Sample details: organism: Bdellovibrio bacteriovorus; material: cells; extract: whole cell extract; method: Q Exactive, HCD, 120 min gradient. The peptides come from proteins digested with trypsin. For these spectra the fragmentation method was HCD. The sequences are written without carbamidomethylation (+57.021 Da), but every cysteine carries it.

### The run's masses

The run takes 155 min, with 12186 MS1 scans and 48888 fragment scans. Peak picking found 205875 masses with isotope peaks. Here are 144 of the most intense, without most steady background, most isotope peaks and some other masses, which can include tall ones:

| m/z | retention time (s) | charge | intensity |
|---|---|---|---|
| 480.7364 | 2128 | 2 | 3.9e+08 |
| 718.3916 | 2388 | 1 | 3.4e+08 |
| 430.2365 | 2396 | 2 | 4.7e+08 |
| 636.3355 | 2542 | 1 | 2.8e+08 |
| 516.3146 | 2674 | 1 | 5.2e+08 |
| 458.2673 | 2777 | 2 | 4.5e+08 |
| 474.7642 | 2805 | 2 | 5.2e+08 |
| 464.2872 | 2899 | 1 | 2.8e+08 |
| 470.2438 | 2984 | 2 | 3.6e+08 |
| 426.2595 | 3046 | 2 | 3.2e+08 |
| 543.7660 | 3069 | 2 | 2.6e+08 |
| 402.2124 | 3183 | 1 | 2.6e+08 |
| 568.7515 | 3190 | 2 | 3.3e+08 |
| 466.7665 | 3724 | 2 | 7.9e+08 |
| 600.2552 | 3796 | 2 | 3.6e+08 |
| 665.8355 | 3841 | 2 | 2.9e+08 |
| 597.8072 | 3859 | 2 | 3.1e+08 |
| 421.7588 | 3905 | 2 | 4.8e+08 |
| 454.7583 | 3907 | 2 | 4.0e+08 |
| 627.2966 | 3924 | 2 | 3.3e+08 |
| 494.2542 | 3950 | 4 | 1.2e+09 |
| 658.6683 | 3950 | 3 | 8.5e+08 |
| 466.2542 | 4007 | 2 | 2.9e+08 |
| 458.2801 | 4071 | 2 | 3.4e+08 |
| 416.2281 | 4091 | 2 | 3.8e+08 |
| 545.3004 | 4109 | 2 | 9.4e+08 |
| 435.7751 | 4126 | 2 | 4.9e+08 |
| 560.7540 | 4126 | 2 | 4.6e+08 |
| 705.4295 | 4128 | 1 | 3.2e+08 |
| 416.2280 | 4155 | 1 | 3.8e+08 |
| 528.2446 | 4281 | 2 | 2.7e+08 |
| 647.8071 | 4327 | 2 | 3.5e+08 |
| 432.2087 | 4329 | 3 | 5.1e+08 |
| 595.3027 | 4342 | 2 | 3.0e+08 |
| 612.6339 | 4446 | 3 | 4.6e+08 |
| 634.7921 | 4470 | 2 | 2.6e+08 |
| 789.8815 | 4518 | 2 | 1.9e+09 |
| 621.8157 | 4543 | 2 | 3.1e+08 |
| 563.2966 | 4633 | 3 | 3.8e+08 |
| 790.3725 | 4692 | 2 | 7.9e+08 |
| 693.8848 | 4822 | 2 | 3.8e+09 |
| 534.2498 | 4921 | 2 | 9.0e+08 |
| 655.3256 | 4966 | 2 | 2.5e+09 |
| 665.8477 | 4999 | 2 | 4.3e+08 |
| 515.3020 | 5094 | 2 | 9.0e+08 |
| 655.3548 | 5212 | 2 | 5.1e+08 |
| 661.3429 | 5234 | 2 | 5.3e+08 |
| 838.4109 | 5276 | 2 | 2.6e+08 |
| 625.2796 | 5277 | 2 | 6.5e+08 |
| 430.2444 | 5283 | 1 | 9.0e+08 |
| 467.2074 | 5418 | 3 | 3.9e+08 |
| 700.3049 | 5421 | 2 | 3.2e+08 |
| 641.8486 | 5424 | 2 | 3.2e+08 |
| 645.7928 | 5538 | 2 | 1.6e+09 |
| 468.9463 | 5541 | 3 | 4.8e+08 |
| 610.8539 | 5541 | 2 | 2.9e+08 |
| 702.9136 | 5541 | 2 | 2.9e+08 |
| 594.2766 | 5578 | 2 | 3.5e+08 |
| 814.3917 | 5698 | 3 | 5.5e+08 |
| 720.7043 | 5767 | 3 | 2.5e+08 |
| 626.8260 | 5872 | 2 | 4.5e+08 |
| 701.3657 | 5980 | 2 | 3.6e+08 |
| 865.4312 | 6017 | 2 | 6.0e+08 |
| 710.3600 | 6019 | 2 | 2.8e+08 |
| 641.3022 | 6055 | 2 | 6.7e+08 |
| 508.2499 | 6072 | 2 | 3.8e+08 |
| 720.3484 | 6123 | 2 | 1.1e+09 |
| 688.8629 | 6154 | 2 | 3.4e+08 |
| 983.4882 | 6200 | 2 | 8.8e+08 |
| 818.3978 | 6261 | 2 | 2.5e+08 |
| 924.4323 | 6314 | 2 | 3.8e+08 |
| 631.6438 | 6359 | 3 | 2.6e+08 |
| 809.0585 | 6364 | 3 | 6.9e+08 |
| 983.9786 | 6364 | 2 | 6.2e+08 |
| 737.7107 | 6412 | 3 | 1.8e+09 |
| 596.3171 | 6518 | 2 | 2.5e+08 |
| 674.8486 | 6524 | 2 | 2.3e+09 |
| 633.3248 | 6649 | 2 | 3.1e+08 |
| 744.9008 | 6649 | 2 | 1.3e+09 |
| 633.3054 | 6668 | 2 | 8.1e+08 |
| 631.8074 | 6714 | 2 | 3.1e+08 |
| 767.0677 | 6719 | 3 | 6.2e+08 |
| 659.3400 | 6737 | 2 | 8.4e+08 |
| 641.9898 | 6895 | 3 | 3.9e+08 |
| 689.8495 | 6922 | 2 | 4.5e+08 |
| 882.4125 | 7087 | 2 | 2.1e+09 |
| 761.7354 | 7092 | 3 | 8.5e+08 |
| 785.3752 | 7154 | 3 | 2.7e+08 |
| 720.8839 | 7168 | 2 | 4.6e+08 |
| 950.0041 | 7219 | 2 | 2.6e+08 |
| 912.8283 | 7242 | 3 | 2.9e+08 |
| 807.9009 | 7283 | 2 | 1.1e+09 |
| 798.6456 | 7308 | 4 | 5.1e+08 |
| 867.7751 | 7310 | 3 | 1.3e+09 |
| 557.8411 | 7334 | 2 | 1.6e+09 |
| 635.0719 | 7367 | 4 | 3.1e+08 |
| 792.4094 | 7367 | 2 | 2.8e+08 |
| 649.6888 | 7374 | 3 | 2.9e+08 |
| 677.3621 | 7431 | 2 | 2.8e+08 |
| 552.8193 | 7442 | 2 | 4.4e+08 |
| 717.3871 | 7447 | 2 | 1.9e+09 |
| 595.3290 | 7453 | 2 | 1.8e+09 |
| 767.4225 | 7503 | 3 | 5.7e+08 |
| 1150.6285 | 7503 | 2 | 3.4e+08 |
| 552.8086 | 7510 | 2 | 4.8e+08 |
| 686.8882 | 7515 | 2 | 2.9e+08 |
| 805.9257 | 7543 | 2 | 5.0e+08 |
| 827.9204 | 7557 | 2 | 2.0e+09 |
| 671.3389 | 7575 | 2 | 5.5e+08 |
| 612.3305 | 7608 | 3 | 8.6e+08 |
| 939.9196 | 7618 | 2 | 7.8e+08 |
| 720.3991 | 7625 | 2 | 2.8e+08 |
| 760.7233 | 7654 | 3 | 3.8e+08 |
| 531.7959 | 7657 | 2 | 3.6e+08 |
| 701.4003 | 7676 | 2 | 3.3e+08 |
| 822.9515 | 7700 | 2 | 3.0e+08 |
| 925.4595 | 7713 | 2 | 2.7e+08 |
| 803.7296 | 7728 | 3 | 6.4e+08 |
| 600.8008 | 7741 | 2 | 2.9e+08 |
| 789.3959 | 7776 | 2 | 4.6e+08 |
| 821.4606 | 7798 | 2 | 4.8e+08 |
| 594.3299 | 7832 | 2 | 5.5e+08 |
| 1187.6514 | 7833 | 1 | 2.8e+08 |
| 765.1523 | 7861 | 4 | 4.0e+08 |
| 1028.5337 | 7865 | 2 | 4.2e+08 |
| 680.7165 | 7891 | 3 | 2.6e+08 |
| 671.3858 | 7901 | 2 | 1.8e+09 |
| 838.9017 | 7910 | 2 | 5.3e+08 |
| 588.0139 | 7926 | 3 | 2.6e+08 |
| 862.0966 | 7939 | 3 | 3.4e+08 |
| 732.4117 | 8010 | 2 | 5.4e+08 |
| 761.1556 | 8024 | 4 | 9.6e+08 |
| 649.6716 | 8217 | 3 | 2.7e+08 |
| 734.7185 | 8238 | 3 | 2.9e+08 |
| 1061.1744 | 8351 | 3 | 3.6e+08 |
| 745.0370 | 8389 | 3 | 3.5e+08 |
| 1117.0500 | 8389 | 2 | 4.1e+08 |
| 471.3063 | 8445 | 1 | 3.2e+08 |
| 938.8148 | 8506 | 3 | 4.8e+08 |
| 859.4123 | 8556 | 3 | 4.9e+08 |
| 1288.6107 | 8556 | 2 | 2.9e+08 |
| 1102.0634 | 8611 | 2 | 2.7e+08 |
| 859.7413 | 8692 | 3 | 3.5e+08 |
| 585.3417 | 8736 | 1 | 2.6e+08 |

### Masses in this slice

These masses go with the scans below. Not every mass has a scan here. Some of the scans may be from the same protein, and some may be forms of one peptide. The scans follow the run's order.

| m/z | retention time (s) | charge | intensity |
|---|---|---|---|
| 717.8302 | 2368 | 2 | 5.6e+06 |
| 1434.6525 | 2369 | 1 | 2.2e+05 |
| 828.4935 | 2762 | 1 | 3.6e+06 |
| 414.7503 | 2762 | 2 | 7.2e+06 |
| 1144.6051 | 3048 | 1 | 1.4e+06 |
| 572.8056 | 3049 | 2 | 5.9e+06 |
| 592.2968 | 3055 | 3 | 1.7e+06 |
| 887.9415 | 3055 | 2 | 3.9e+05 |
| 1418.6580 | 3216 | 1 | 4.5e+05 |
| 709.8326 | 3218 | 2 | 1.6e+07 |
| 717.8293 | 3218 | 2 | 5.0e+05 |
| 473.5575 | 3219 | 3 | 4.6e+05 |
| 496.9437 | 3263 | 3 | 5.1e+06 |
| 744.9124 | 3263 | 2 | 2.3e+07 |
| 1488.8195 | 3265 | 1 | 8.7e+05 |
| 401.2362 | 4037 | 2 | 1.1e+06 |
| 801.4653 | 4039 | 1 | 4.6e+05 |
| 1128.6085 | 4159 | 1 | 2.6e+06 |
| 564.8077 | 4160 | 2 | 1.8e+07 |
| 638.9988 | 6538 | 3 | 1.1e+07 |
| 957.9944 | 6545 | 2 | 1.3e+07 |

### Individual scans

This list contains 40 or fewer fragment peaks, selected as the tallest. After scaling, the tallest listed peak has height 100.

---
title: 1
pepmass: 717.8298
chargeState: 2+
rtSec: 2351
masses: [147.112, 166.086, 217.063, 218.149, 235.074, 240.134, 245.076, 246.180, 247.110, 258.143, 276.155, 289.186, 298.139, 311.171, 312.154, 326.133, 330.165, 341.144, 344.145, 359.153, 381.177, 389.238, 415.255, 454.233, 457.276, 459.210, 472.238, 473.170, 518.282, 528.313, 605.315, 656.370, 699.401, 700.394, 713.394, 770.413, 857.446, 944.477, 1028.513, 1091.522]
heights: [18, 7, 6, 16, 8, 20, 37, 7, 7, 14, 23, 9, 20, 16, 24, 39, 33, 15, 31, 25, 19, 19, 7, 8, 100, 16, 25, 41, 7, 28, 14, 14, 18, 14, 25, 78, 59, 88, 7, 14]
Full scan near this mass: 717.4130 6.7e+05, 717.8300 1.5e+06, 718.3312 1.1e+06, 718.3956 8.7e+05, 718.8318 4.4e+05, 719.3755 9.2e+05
Assigned peaks:
| m/z | ion |
|---|---|
| 147.11 | y1+ |
| 218.15 | y2+ |
| 289.19 | y3+ |
| 457.28 | y5+ |
| 528.31 | y6+ |
| 656.37 | y8+ |
| 713.39 | y9+ |
| 770.41 | y10+ |
| 857.45 | y11+ |
| 944.48 | y12+ |
| 1091.52 | y13+ |
| 245.08 | b2+ |
| 344.15 | b3+ |
| 326.13 | b3-H2O+ |
| 473.17 | b4-H2O+ |
| 217.06 | int M[+15.9949]S-H2O |
| 235.07 | int M[+15.9949]S |
| 240.13 | int AAP |
| 247.11 | int VM[+15.9949] |
| 311.17 | int AAPA |
Rank 1: EDVM[+15.9949]SSGGGAAPAAAK
P(correct): 0.99
Protein: Dihydrolipoamide acetyltransferase component of pyruvate dehydrogenase complex (pdhC, Q6MPR6)

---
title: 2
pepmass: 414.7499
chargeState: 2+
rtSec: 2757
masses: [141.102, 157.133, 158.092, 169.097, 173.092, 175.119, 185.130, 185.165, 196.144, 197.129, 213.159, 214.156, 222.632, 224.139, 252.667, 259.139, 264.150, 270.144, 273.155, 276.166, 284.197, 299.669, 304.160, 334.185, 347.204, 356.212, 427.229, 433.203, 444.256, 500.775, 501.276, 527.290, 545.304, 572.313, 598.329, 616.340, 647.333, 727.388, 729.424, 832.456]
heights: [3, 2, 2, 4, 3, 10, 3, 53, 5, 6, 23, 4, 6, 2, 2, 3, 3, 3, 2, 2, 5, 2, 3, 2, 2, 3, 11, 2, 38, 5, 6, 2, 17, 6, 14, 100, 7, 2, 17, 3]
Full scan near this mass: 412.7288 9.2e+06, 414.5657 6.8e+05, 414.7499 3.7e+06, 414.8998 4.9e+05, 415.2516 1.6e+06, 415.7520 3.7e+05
Assigned peaks:
| m/z | ion |
|---|---|
| 175.12 | y1+ |
| 276.17 | y2+ |
| 347.20 | y3+ |
| 444.26 | y4+ |
| 222.63 | y4++ |
| 545.30 | y5+ |
| 273.16 | y5++ |
| 616.34 | y6+ |
| 729.42 | y7+ |
| 213.16 | b2+ |
| 284.20 | b3+ |
| 158.09 | y1-NH3+ |
| 259.14 | y2-NH3+ |
| 427.23 | y4-NH3+ |
| 527.29 | y5-H2O+ |
| 264.15 | y5-H2O++ |
| 598.33 | y6-H2O+ |
| 299.67 | y6-H2O++ |
| 356.21 | y7-H2O++ |
| 185.17 | a2+ |
| 141.10 | int PA-CO |
| 157.13 | int LA-CO |
| 169.10 | int PA |
| 173.09 | int AT |
| 185.13 | int LA |
| 270.14 | int ATP |
Rank 1: VLATPATR
P(correct): 0.99
Protein: Dihydrolipoamide acetyltransferase component of pyruvate dehydrogenase complex (pdhC, Q6MPR6)

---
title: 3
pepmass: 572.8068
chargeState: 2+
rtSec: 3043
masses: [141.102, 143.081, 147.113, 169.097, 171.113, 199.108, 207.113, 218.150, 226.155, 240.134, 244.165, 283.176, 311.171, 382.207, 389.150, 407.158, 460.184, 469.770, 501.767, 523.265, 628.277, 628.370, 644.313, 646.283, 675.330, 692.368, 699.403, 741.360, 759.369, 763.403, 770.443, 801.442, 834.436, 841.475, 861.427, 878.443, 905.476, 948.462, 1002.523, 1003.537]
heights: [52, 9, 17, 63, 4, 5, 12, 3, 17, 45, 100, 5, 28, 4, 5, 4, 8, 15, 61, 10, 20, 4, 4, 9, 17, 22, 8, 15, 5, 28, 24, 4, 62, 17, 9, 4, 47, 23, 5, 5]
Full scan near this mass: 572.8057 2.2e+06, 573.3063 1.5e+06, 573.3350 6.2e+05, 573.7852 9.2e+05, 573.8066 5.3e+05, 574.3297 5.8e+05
Assigned peaks:
| m/z | ion |
|---|---|
| 147.11 | y1+ |
| 244.17 | y2+ |
| 692.37 | y6+ |
| 763.40 | y7+ |
| 834.44 | y8+ |
| 905.48 | y9+ |
| 1002.52 | y10+ |
| 501.77 | y10++ |
| 143.08 | b2+ |
| 240.13 | b3+ |
| 311.17 | b4+ |
| 382.21 | b5+ |
| 226.16 | y2-H2O+ |
| 628.37 | y6-CH4SO+ |
| 675.33 | y6-NH3+ |
| 699.40 | y7-CH4SO+ |
| 770.44 | y8-CH4SO+ |
| 841.48 | y9-CH4SO+ |
| 469.77 | y10-CH4SO++ |
| 283.18 | a4+ |
| 141.10 | int AP-CO |
| 169.10 | int AP |
| 407.16 | int ASM[+15.9949]T |
Rank 1: AAPAAASM[+15.9949]TIPK
P(correct): 0.99
Protein: Dihydrolipoamide acetyltransferase component of pyruvate dehydrogenase complex (pdhC, Q6MPR6)

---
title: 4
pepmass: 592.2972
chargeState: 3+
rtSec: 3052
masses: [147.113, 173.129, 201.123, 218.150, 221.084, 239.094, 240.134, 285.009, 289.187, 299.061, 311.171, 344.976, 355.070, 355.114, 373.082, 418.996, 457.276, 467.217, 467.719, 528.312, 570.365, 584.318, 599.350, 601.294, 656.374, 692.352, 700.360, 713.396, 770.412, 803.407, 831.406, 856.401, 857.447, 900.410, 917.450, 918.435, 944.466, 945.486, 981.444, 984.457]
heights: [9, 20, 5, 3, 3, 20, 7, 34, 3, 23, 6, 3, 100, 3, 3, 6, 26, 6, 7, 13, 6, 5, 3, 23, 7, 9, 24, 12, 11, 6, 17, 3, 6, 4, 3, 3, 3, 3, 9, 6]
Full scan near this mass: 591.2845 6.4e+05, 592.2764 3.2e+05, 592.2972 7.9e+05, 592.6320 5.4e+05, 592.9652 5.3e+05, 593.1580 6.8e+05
Against scan 1, the neutral mass is about 340.22 Da heavier. Shared peaks include that scan's y2+, y3+, y5+, y6+, y8+, y9+, y10+ and y11+.
Assigned peaks:
| m/z | ion |
|---|---|
| 147.11 | y1+ |
| 218.15 | y2+ |
| 289.19 | y3+ |
| 457.28 | y5+ |
| 528.31 | y6+ |
| 599.35 | y7+ |
| 656.37 | y8+ |
| 713.40 | y9+ |
| 770.41 | y10+ |
| 857.45 | y11+ |
| 201.12 | b2+ |
| 601.29 | b5+ |
| 700.36 | b6+ |
| 831.41 | b7+ |
| 918.44 | b8+ |
| 173.13 | a2+ |
| 803.41 | a7+ |
| 240.13 | int AAP |
| 311.17 | int AAPA |
Rank 1: VTREDVMSSGGGAAPAAAK
P(correct): 0.99
Protein: Dihydrolipoamide acetyltransferase component of pyruvate dehydrogenase complex (pdhC, Q6MPR6)

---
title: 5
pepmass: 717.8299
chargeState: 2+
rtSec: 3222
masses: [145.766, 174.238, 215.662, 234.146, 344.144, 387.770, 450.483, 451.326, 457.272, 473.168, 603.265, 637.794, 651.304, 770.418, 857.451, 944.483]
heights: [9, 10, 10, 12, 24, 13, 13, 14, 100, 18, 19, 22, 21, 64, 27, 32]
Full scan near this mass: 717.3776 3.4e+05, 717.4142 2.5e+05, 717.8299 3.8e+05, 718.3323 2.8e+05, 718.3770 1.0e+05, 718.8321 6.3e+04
Same precursor as scan 1, but 15 min later. The peaks in common include scan 1's b3+, y10+, y11+ and y12+.
Assigned peaks:
| m/z | ion |
|---|---|
| 770.42 | y10+ |
| 857.45 | y11+ |
| 944.48 | y12+ |
| 344.14 | b3+ |
| 473.17 | b4-H2O+ |
Rank 1: EDVM[+15.9949]SSGGGAAPAAAK
P(correct): 0.90
Protein: Dihydrolipoamide acetyltransferase component of pyruvate dehydrogenase complex (pdhC, Q6MPR6)

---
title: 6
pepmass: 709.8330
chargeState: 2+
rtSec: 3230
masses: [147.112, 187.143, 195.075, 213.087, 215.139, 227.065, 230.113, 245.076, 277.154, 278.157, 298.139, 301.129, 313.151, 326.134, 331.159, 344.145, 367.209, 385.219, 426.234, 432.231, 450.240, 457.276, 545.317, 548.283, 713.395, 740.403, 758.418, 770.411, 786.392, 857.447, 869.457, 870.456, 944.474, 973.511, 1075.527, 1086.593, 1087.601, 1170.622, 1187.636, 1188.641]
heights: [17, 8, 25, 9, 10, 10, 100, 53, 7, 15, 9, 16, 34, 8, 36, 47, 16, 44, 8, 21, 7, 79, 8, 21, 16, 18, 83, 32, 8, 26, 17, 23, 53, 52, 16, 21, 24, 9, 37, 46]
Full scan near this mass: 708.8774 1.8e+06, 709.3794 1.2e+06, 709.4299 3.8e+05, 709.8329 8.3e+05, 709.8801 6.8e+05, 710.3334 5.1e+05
Against scan 1, the neutral mass is about 15.99 Da lighter. Recurring here: that scan's b2+, b3+, y1+, y5+, y9+, y10+, y11+ and y12+. Shifted by that mass: scan 1's y13+ to 1075.53.
Assigned peaks:
| m/z | ion |
|---|---|
| 147.11 | y1+ |
| 457.28 | y5+ |
| 713.40 | y9+ |
| 770.41 | y10+ |
| 857.45 | y11+ |
| 944.47 | y12+ |
| 1075.53 | y13+ |
| 245.08 | b2+ |
| 344.15 | b3+ |
| 227.07 | b2-H2O+ |
| 326.13 | b3-H2O+ |
Rank 1: EDVMSSGGGAAPAAAK
P(correct): 0.99
Protein: Dihydrolipoamide acetyltransferase component of pyruvate dehydrogenase complex (pdhC, Q6MPR6)
Probably mixed in: TQTLSQPLYHTK [z=2] - b2+ 230.11, b3+ 331.16, y3+ 385.22, y4+ 548.28, y6+ 758.42, y8+ 973.51, y9+ 1086.59, y10+ 1187.64

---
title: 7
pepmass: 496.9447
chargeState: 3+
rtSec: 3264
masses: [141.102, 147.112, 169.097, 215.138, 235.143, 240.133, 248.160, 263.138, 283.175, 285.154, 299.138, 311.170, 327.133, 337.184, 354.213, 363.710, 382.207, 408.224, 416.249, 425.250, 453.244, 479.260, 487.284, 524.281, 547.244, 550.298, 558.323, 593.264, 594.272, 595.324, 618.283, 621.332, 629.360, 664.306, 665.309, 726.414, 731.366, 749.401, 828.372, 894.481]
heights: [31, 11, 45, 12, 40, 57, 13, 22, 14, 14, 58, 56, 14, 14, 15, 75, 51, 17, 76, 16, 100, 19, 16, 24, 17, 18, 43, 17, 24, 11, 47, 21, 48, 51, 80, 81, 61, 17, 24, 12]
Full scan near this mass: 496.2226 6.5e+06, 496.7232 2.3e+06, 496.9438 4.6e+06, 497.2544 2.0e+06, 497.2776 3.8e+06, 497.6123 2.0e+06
Assigned peaks:
| m/z | ion |
|---|---|
| 147.11 | y1+ |
| 248.16 | y2+ |
| 416.25 | y4+ |
| 487.28 | y5+ |
| 558.32 | y6+ |
| 629.36 | y7+ |
| 726.41 | y8+ |
| 363.71 | y8++ |
| 240.13 | b3+ |
| 311.17 | b4+ |
| 382.21 | b5+ |
| 453.24 | b6+ |
| 524.28 | b7+ |
| 595.32 | b8+ |
| 235.14 | y5-H2O++ |
| 283.18 | a4+ |
| 354.21 | a5+ |
| 425.25 | a6+ |
| 141.10 | int AP-CO |
| 169.10 | int AP |
| 285.15 | int AAAA |
| 337.18 | int APAP |
| 408.22 | int PAPAA |
| 479.26 | int PAPAAA |
Rank 1: AAPAAAAAPAPAAAPATK
P(correct): 0.98
Protein: Dihydrolipoamide acetyltransferase component of pyruvate dehydrogenase complex (pdhC, Q6MPR6)

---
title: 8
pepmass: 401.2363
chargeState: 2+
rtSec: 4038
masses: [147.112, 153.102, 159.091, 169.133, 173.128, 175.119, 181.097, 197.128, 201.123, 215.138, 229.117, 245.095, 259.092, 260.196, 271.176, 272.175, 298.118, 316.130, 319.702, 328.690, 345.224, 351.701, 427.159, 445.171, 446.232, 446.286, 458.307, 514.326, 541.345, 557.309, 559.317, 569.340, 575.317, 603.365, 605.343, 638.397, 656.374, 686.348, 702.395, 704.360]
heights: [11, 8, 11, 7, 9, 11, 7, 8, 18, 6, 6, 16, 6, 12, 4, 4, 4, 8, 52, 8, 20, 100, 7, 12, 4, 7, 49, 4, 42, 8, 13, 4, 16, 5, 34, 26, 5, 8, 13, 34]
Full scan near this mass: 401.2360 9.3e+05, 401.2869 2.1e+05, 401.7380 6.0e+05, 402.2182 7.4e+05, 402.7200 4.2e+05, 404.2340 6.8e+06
Assigned peaks:
| m/z | ion |
|---|---|
| 175.12 | y1+ |
| 345.22 | y3+ |
| 458.31 | y4+ |
| 605.34 | y5+ |
| 702.40 | y6+ |
| 351.70 | y6++ |
| 197.13 | b2+ |
| 271.18 | y2-NH3+ |
| 541.35 | y5-CH4SO+ |
| 638.40 | y6-CH4SO+ |
| 319.70 | y6-CH4SO++ |
| 169.13 | a2+ |
Rank 1: VPM[+15.9949]IGIR
P(correct): 0.99
Protein: Dihydrolipoamide acetyltransferase component of pyruvate dehydrogenase complex (pdhC, Q6MPR6)

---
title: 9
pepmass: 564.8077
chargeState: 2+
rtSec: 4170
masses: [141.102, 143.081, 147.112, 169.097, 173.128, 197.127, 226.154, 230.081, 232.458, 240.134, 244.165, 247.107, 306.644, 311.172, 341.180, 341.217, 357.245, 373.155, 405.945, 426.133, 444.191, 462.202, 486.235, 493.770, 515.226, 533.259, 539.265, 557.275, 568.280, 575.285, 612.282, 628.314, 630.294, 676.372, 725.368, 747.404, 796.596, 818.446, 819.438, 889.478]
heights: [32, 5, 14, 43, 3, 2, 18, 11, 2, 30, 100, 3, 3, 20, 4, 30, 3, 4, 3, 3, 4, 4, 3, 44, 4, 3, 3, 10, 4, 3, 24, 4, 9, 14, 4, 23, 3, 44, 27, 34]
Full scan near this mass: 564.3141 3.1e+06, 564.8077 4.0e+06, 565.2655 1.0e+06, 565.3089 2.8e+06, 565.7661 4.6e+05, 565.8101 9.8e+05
Against scan 3, this peptide measures about 16.00 Da lighter. Shared peaks include scan 3's b2+, b3+, b4+, y1+ and y2+. Shifted by that mass, divided by the ion's charge: scan 3's y6+ to 676.37, y7+ to 747.40, y8+ to 818.45, y9+ to 889.48, y10++ to 493.77.
Assigned peaks:
| m/z | ion |
|---|---|
| 147.11 | y1+ |
| 244.17 | y2+ |
| 357.25 | y3+ |
| 676.37 | y6+ |
| 747.40 | y7+ |
| 818.45 | y8+ |
| 889.48 | y9+ |
| 493.77 | y10++ |
| 143.08 | b2+ |
| 240.13 | b3+ |
| 311.17 | b4+ |
| 226.15 | y2-H2O+ |
| 141.10 | int AP-CO |
| 169.10 | int AP |
Rank 1: AAPAAASMTIPK
P(correct): 0.99
Protein: Dihydrolipoamide acetyltransferase component of pyruvate dehydrogenase complex (pdhC, Q6MPR6)

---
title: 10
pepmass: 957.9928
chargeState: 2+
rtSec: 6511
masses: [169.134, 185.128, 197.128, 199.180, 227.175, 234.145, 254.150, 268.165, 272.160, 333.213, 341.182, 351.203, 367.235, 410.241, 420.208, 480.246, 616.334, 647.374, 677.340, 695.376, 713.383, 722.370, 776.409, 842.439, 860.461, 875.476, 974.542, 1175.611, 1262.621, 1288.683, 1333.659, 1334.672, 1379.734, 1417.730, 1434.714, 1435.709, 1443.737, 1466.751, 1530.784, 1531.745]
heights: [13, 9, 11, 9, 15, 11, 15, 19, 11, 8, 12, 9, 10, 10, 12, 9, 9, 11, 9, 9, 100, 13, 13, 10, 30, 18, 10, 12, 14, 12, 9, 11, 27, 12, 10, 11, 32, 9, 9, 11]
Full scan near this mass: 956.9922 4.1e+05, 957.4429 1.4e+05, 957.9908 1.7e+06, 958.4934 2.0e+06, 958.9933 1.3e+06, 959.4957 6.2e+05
Assigned peaks:
| m/z | ion |
|---|---|
| 234.15 | y2+ |
| 420.21 | y4+ |
| 616.33 | y6+ |
| 713.38 | y7+ |
| 860.46 | y8+ |
| 1175.61 | y11+ |
| 1262.62 | y12+ |
| 1333.66 | y13+ |
| 1434.71 | y14+ |
| 410.24 | b5+ |
| 695.38 | y7-H2O+ |
| 842.44 | y8-H2O+ |
| 722.37 | b9-H2O+ |
| 169.13 | int PV-CO |
| 197.13 | int PV |
| 254.15 | int VAT-H2O |
| 268.17 | int APV |
| 272.16 | int VAT |
| 480.25 | int PPVAD |
| 1334.67 | y13+ iso1 |
| 1435.71 | y14+ iso1 |
Rank 1: AAAPVATASSDIFPPVADSK
P(correct): 0.99
Protein: Dihydrolipoamide acetyltransferase component of pyruvate dehydrogenase complex (pdhC, Q6MPR6)
Probably mixed in: ILASLENNTVNVSGGISVK [z=2] - b2+ 227.18, y3+ 333.21, y7+ 647.37, y13+ 1288.68, y14+ 1417.73

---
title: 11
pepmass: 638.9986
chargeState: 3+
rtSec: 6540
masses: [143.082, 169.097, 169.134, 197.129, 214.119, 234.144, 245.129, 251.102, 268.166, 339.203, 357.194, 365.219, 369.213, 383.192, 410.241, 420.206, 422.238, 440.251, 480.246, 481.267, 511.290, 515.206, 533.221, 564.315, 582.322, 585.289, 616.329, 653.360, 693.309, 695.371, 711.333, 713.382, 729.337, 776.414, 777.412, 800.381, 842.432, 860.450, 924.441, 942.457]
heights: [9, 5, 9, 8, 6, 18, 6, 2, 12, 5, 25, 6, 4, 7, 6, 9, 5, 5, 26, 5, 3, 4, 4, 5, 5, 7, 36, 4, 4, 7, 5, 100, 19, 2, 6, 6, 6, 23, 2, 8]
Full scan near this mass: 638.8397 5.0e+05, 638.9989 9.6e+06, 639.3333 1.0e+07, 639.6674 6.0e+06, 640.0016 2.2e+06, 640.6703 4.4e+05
Same neutral mass as scan 10, at another charge and at about the same time. Shared peaks include scan 10's b5+, y2+, y4+, y6+, y7+ and y8+.
Assigned peaks:
| m/z | ion |
|---|---|
| 234.14 | y2+ |
| 420.21 | y4+ |
| 616.33 | y6+ |
| 713.38 | y7+ |
| 357.19 | y7++ |
| 860.45 | y8+ |
| 143.08 | b2+ |
| 214.12 | b3+ |
| 410.24 | b5+ |
| 582.32 | b7+ |
| 653.36 | b8+ |
| 942.46 | b11+ |
| 695.37 | y7-H2O+ |
| 842.43 | y8-H2O+ |
| 564.32 | b7-H2O+ |
| 924.44 | b11-H2O+ |
| 169.10 | int AP |
| 169.13 | int PV-CO |
| 197.13 | int PV |
| 245.13 | int FP |
| 268.17 | int APV |
| 339.20 | int AAPV |
| 365.22 | int PPVA |
| 369.21 | int PVAT |
| 383.19 | int PVAD |
| 440.25 | int PVATA |
| 480.25 | int PPVAD |
Rank 1: AAAPVATASSDIFPPVADSK
P(correct): 0.99
Protein: Dihydrolipoamide acetyltransferase component of pyruvate dehydrogenase complex (pdhC, Q6MPR6)

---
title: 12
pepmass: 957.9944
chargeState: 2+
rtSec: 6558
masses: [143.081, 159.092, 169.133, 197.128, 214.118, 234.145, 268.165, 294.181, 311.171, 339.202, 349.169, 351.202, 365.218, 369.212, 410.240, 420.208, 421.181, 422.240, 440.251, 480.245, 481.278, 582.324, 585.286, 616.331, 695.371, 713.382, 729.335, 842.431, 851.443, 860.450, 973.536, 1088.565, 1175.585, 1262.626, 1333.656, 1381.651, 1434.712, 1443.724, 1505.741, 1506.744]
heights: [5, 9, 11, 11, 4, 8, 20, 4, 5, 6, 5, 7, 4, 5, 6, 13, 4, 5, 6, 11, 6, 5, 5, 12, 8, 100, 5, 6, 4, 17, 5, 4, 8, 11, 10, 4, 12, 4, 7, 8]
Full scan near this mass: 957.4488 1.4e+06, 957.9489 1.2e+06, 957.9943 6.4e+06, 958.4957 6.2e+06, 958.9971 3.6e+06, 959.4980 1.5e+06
Same neutral mass as scan 11, in a different charge state and at about the same time. Recurring here: that scan's b3+, b5+, b7+, y2+, y4+, y6+, y7+ and y8+.
Assigned peaks:
| m/z | ion |
|---|---|
| 234.15 | y2+ |
| 349.17 | y3+ |
| 420.21 | y4+ |
| 616.33 | y6+ |
| 713.38 | y7+ |
| 860.45 | y8+ |
| 973.54 | y9+ |
| 1088.57 | y10+ |
| 1175.59 | y11+ |
| 1262.63 | y12+ |
| 1333.66 | y13+ |
| 1434.71 | y14+ |
| 1505.74 | y15+ |
| 851.44 | y17++ |
| 143.08 | b2+ |
| 214.12 | b3+ |
| 311.17 | b4+ |
| 410.24 | b5+ |
| 481.28 | b6+ |
| 582.32 | b7+ |
| 695.37 | y7-H2O+ |
| 169.13 | int PV-CO |
| 197.13 | int PV |
| 268.17 | int APV |
| 294.18 | int PPV |
| 339.20 | int AAPV |
| 365.22 | int PPVA |
| 369.21 | int PVAT |
| 440.25 | int PVATA |
| 480.25 | int PPVAD |
| 1506.74 | y15+ iso1 |
Rank 1: AAAPVATASSDIFPPVADSK
P(correct): 0.99
Protein: Dihydrolipoamide acetyltransferase component of pyruvate dehydrogenase complex (pdhC, Q6MPR6)

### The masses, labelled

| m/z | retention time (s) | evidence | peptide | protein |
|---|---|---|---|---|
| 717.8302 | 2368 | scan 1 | EDVM[+15.9949]SSGGGAAPAAAK | pdhC |
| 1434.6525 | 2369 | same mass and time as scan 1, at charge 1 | EDVM[+15.9949]SSGGGAAPAAAK | pdhC |
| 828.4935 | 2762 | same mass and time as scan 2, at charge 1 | VLATPATR | pdhC |
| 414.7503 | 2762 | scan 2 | VLATPATR | pdhC |
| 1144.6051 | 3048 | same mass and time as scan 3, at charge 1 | AAPAAASM[+15.9949]TIPK | pdhC |
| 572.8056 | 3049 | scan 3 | AAPAAASM[+15.9949]TIPK | pdhC |
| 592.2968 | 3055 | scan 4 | VTREDVMSSGGGAAPAAAK | pdhC |
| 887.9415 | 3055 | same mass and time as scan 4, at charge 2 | VTREDVMSSGGGAAPAAAK | pdhC |
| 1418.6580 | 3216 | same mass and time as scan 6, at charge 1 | EDVMSSGGGAAPAAAK | pdhC |
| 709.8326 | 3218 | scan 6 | EDVMSSGGGAAPAAAK | pdhC |
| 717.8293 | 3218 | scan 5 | EDVM[+15.9949]SSGGGAAPAAAK | pdhC |
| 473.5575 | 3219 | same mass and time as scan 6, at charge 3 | EDVMSSGGGAAPAAAK | pdhC |
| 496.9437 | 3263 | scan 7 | AAPAAAAAPAPAAAPATK | pdhC |
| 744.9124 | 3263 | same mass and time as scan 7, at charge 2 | AAPAAAAAPAPAAAPATK | pdhC |
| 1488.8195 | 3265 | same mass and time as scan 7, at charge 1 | AAPAAAAAPAPAAAPATK | pdhC |
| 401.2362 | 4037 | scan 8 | VPM[+15.9949]IGIR | pdhC |
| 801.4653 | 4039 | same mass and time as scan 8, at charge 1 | VPM[+15.9949]IGIR | pdhC |
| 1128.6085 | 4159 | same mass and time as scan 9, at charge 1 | AAPAAASMTIPK | pdhC |
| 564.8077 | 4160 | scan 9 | AAPAAASMTIPK | pdhC |
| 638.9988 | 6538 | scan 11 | AAAPVATASSDIFPPVADSK | pdhC |
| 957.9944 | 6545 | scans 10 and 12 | AAAPVATASSDIFPPVADSK | pdhC |

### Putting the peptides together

- Scans 1, 2, 3, 4, 5, 6, 7, 8, 9, 10, 11 and 12: 7 peptides of Dihydrolipoamide acetyltransferase component of pyruvate dehydrogenase complex (pdhC, Q6MPR6). These scans cover residues 204-249, 271-301 and 315-321 of its 543 residues.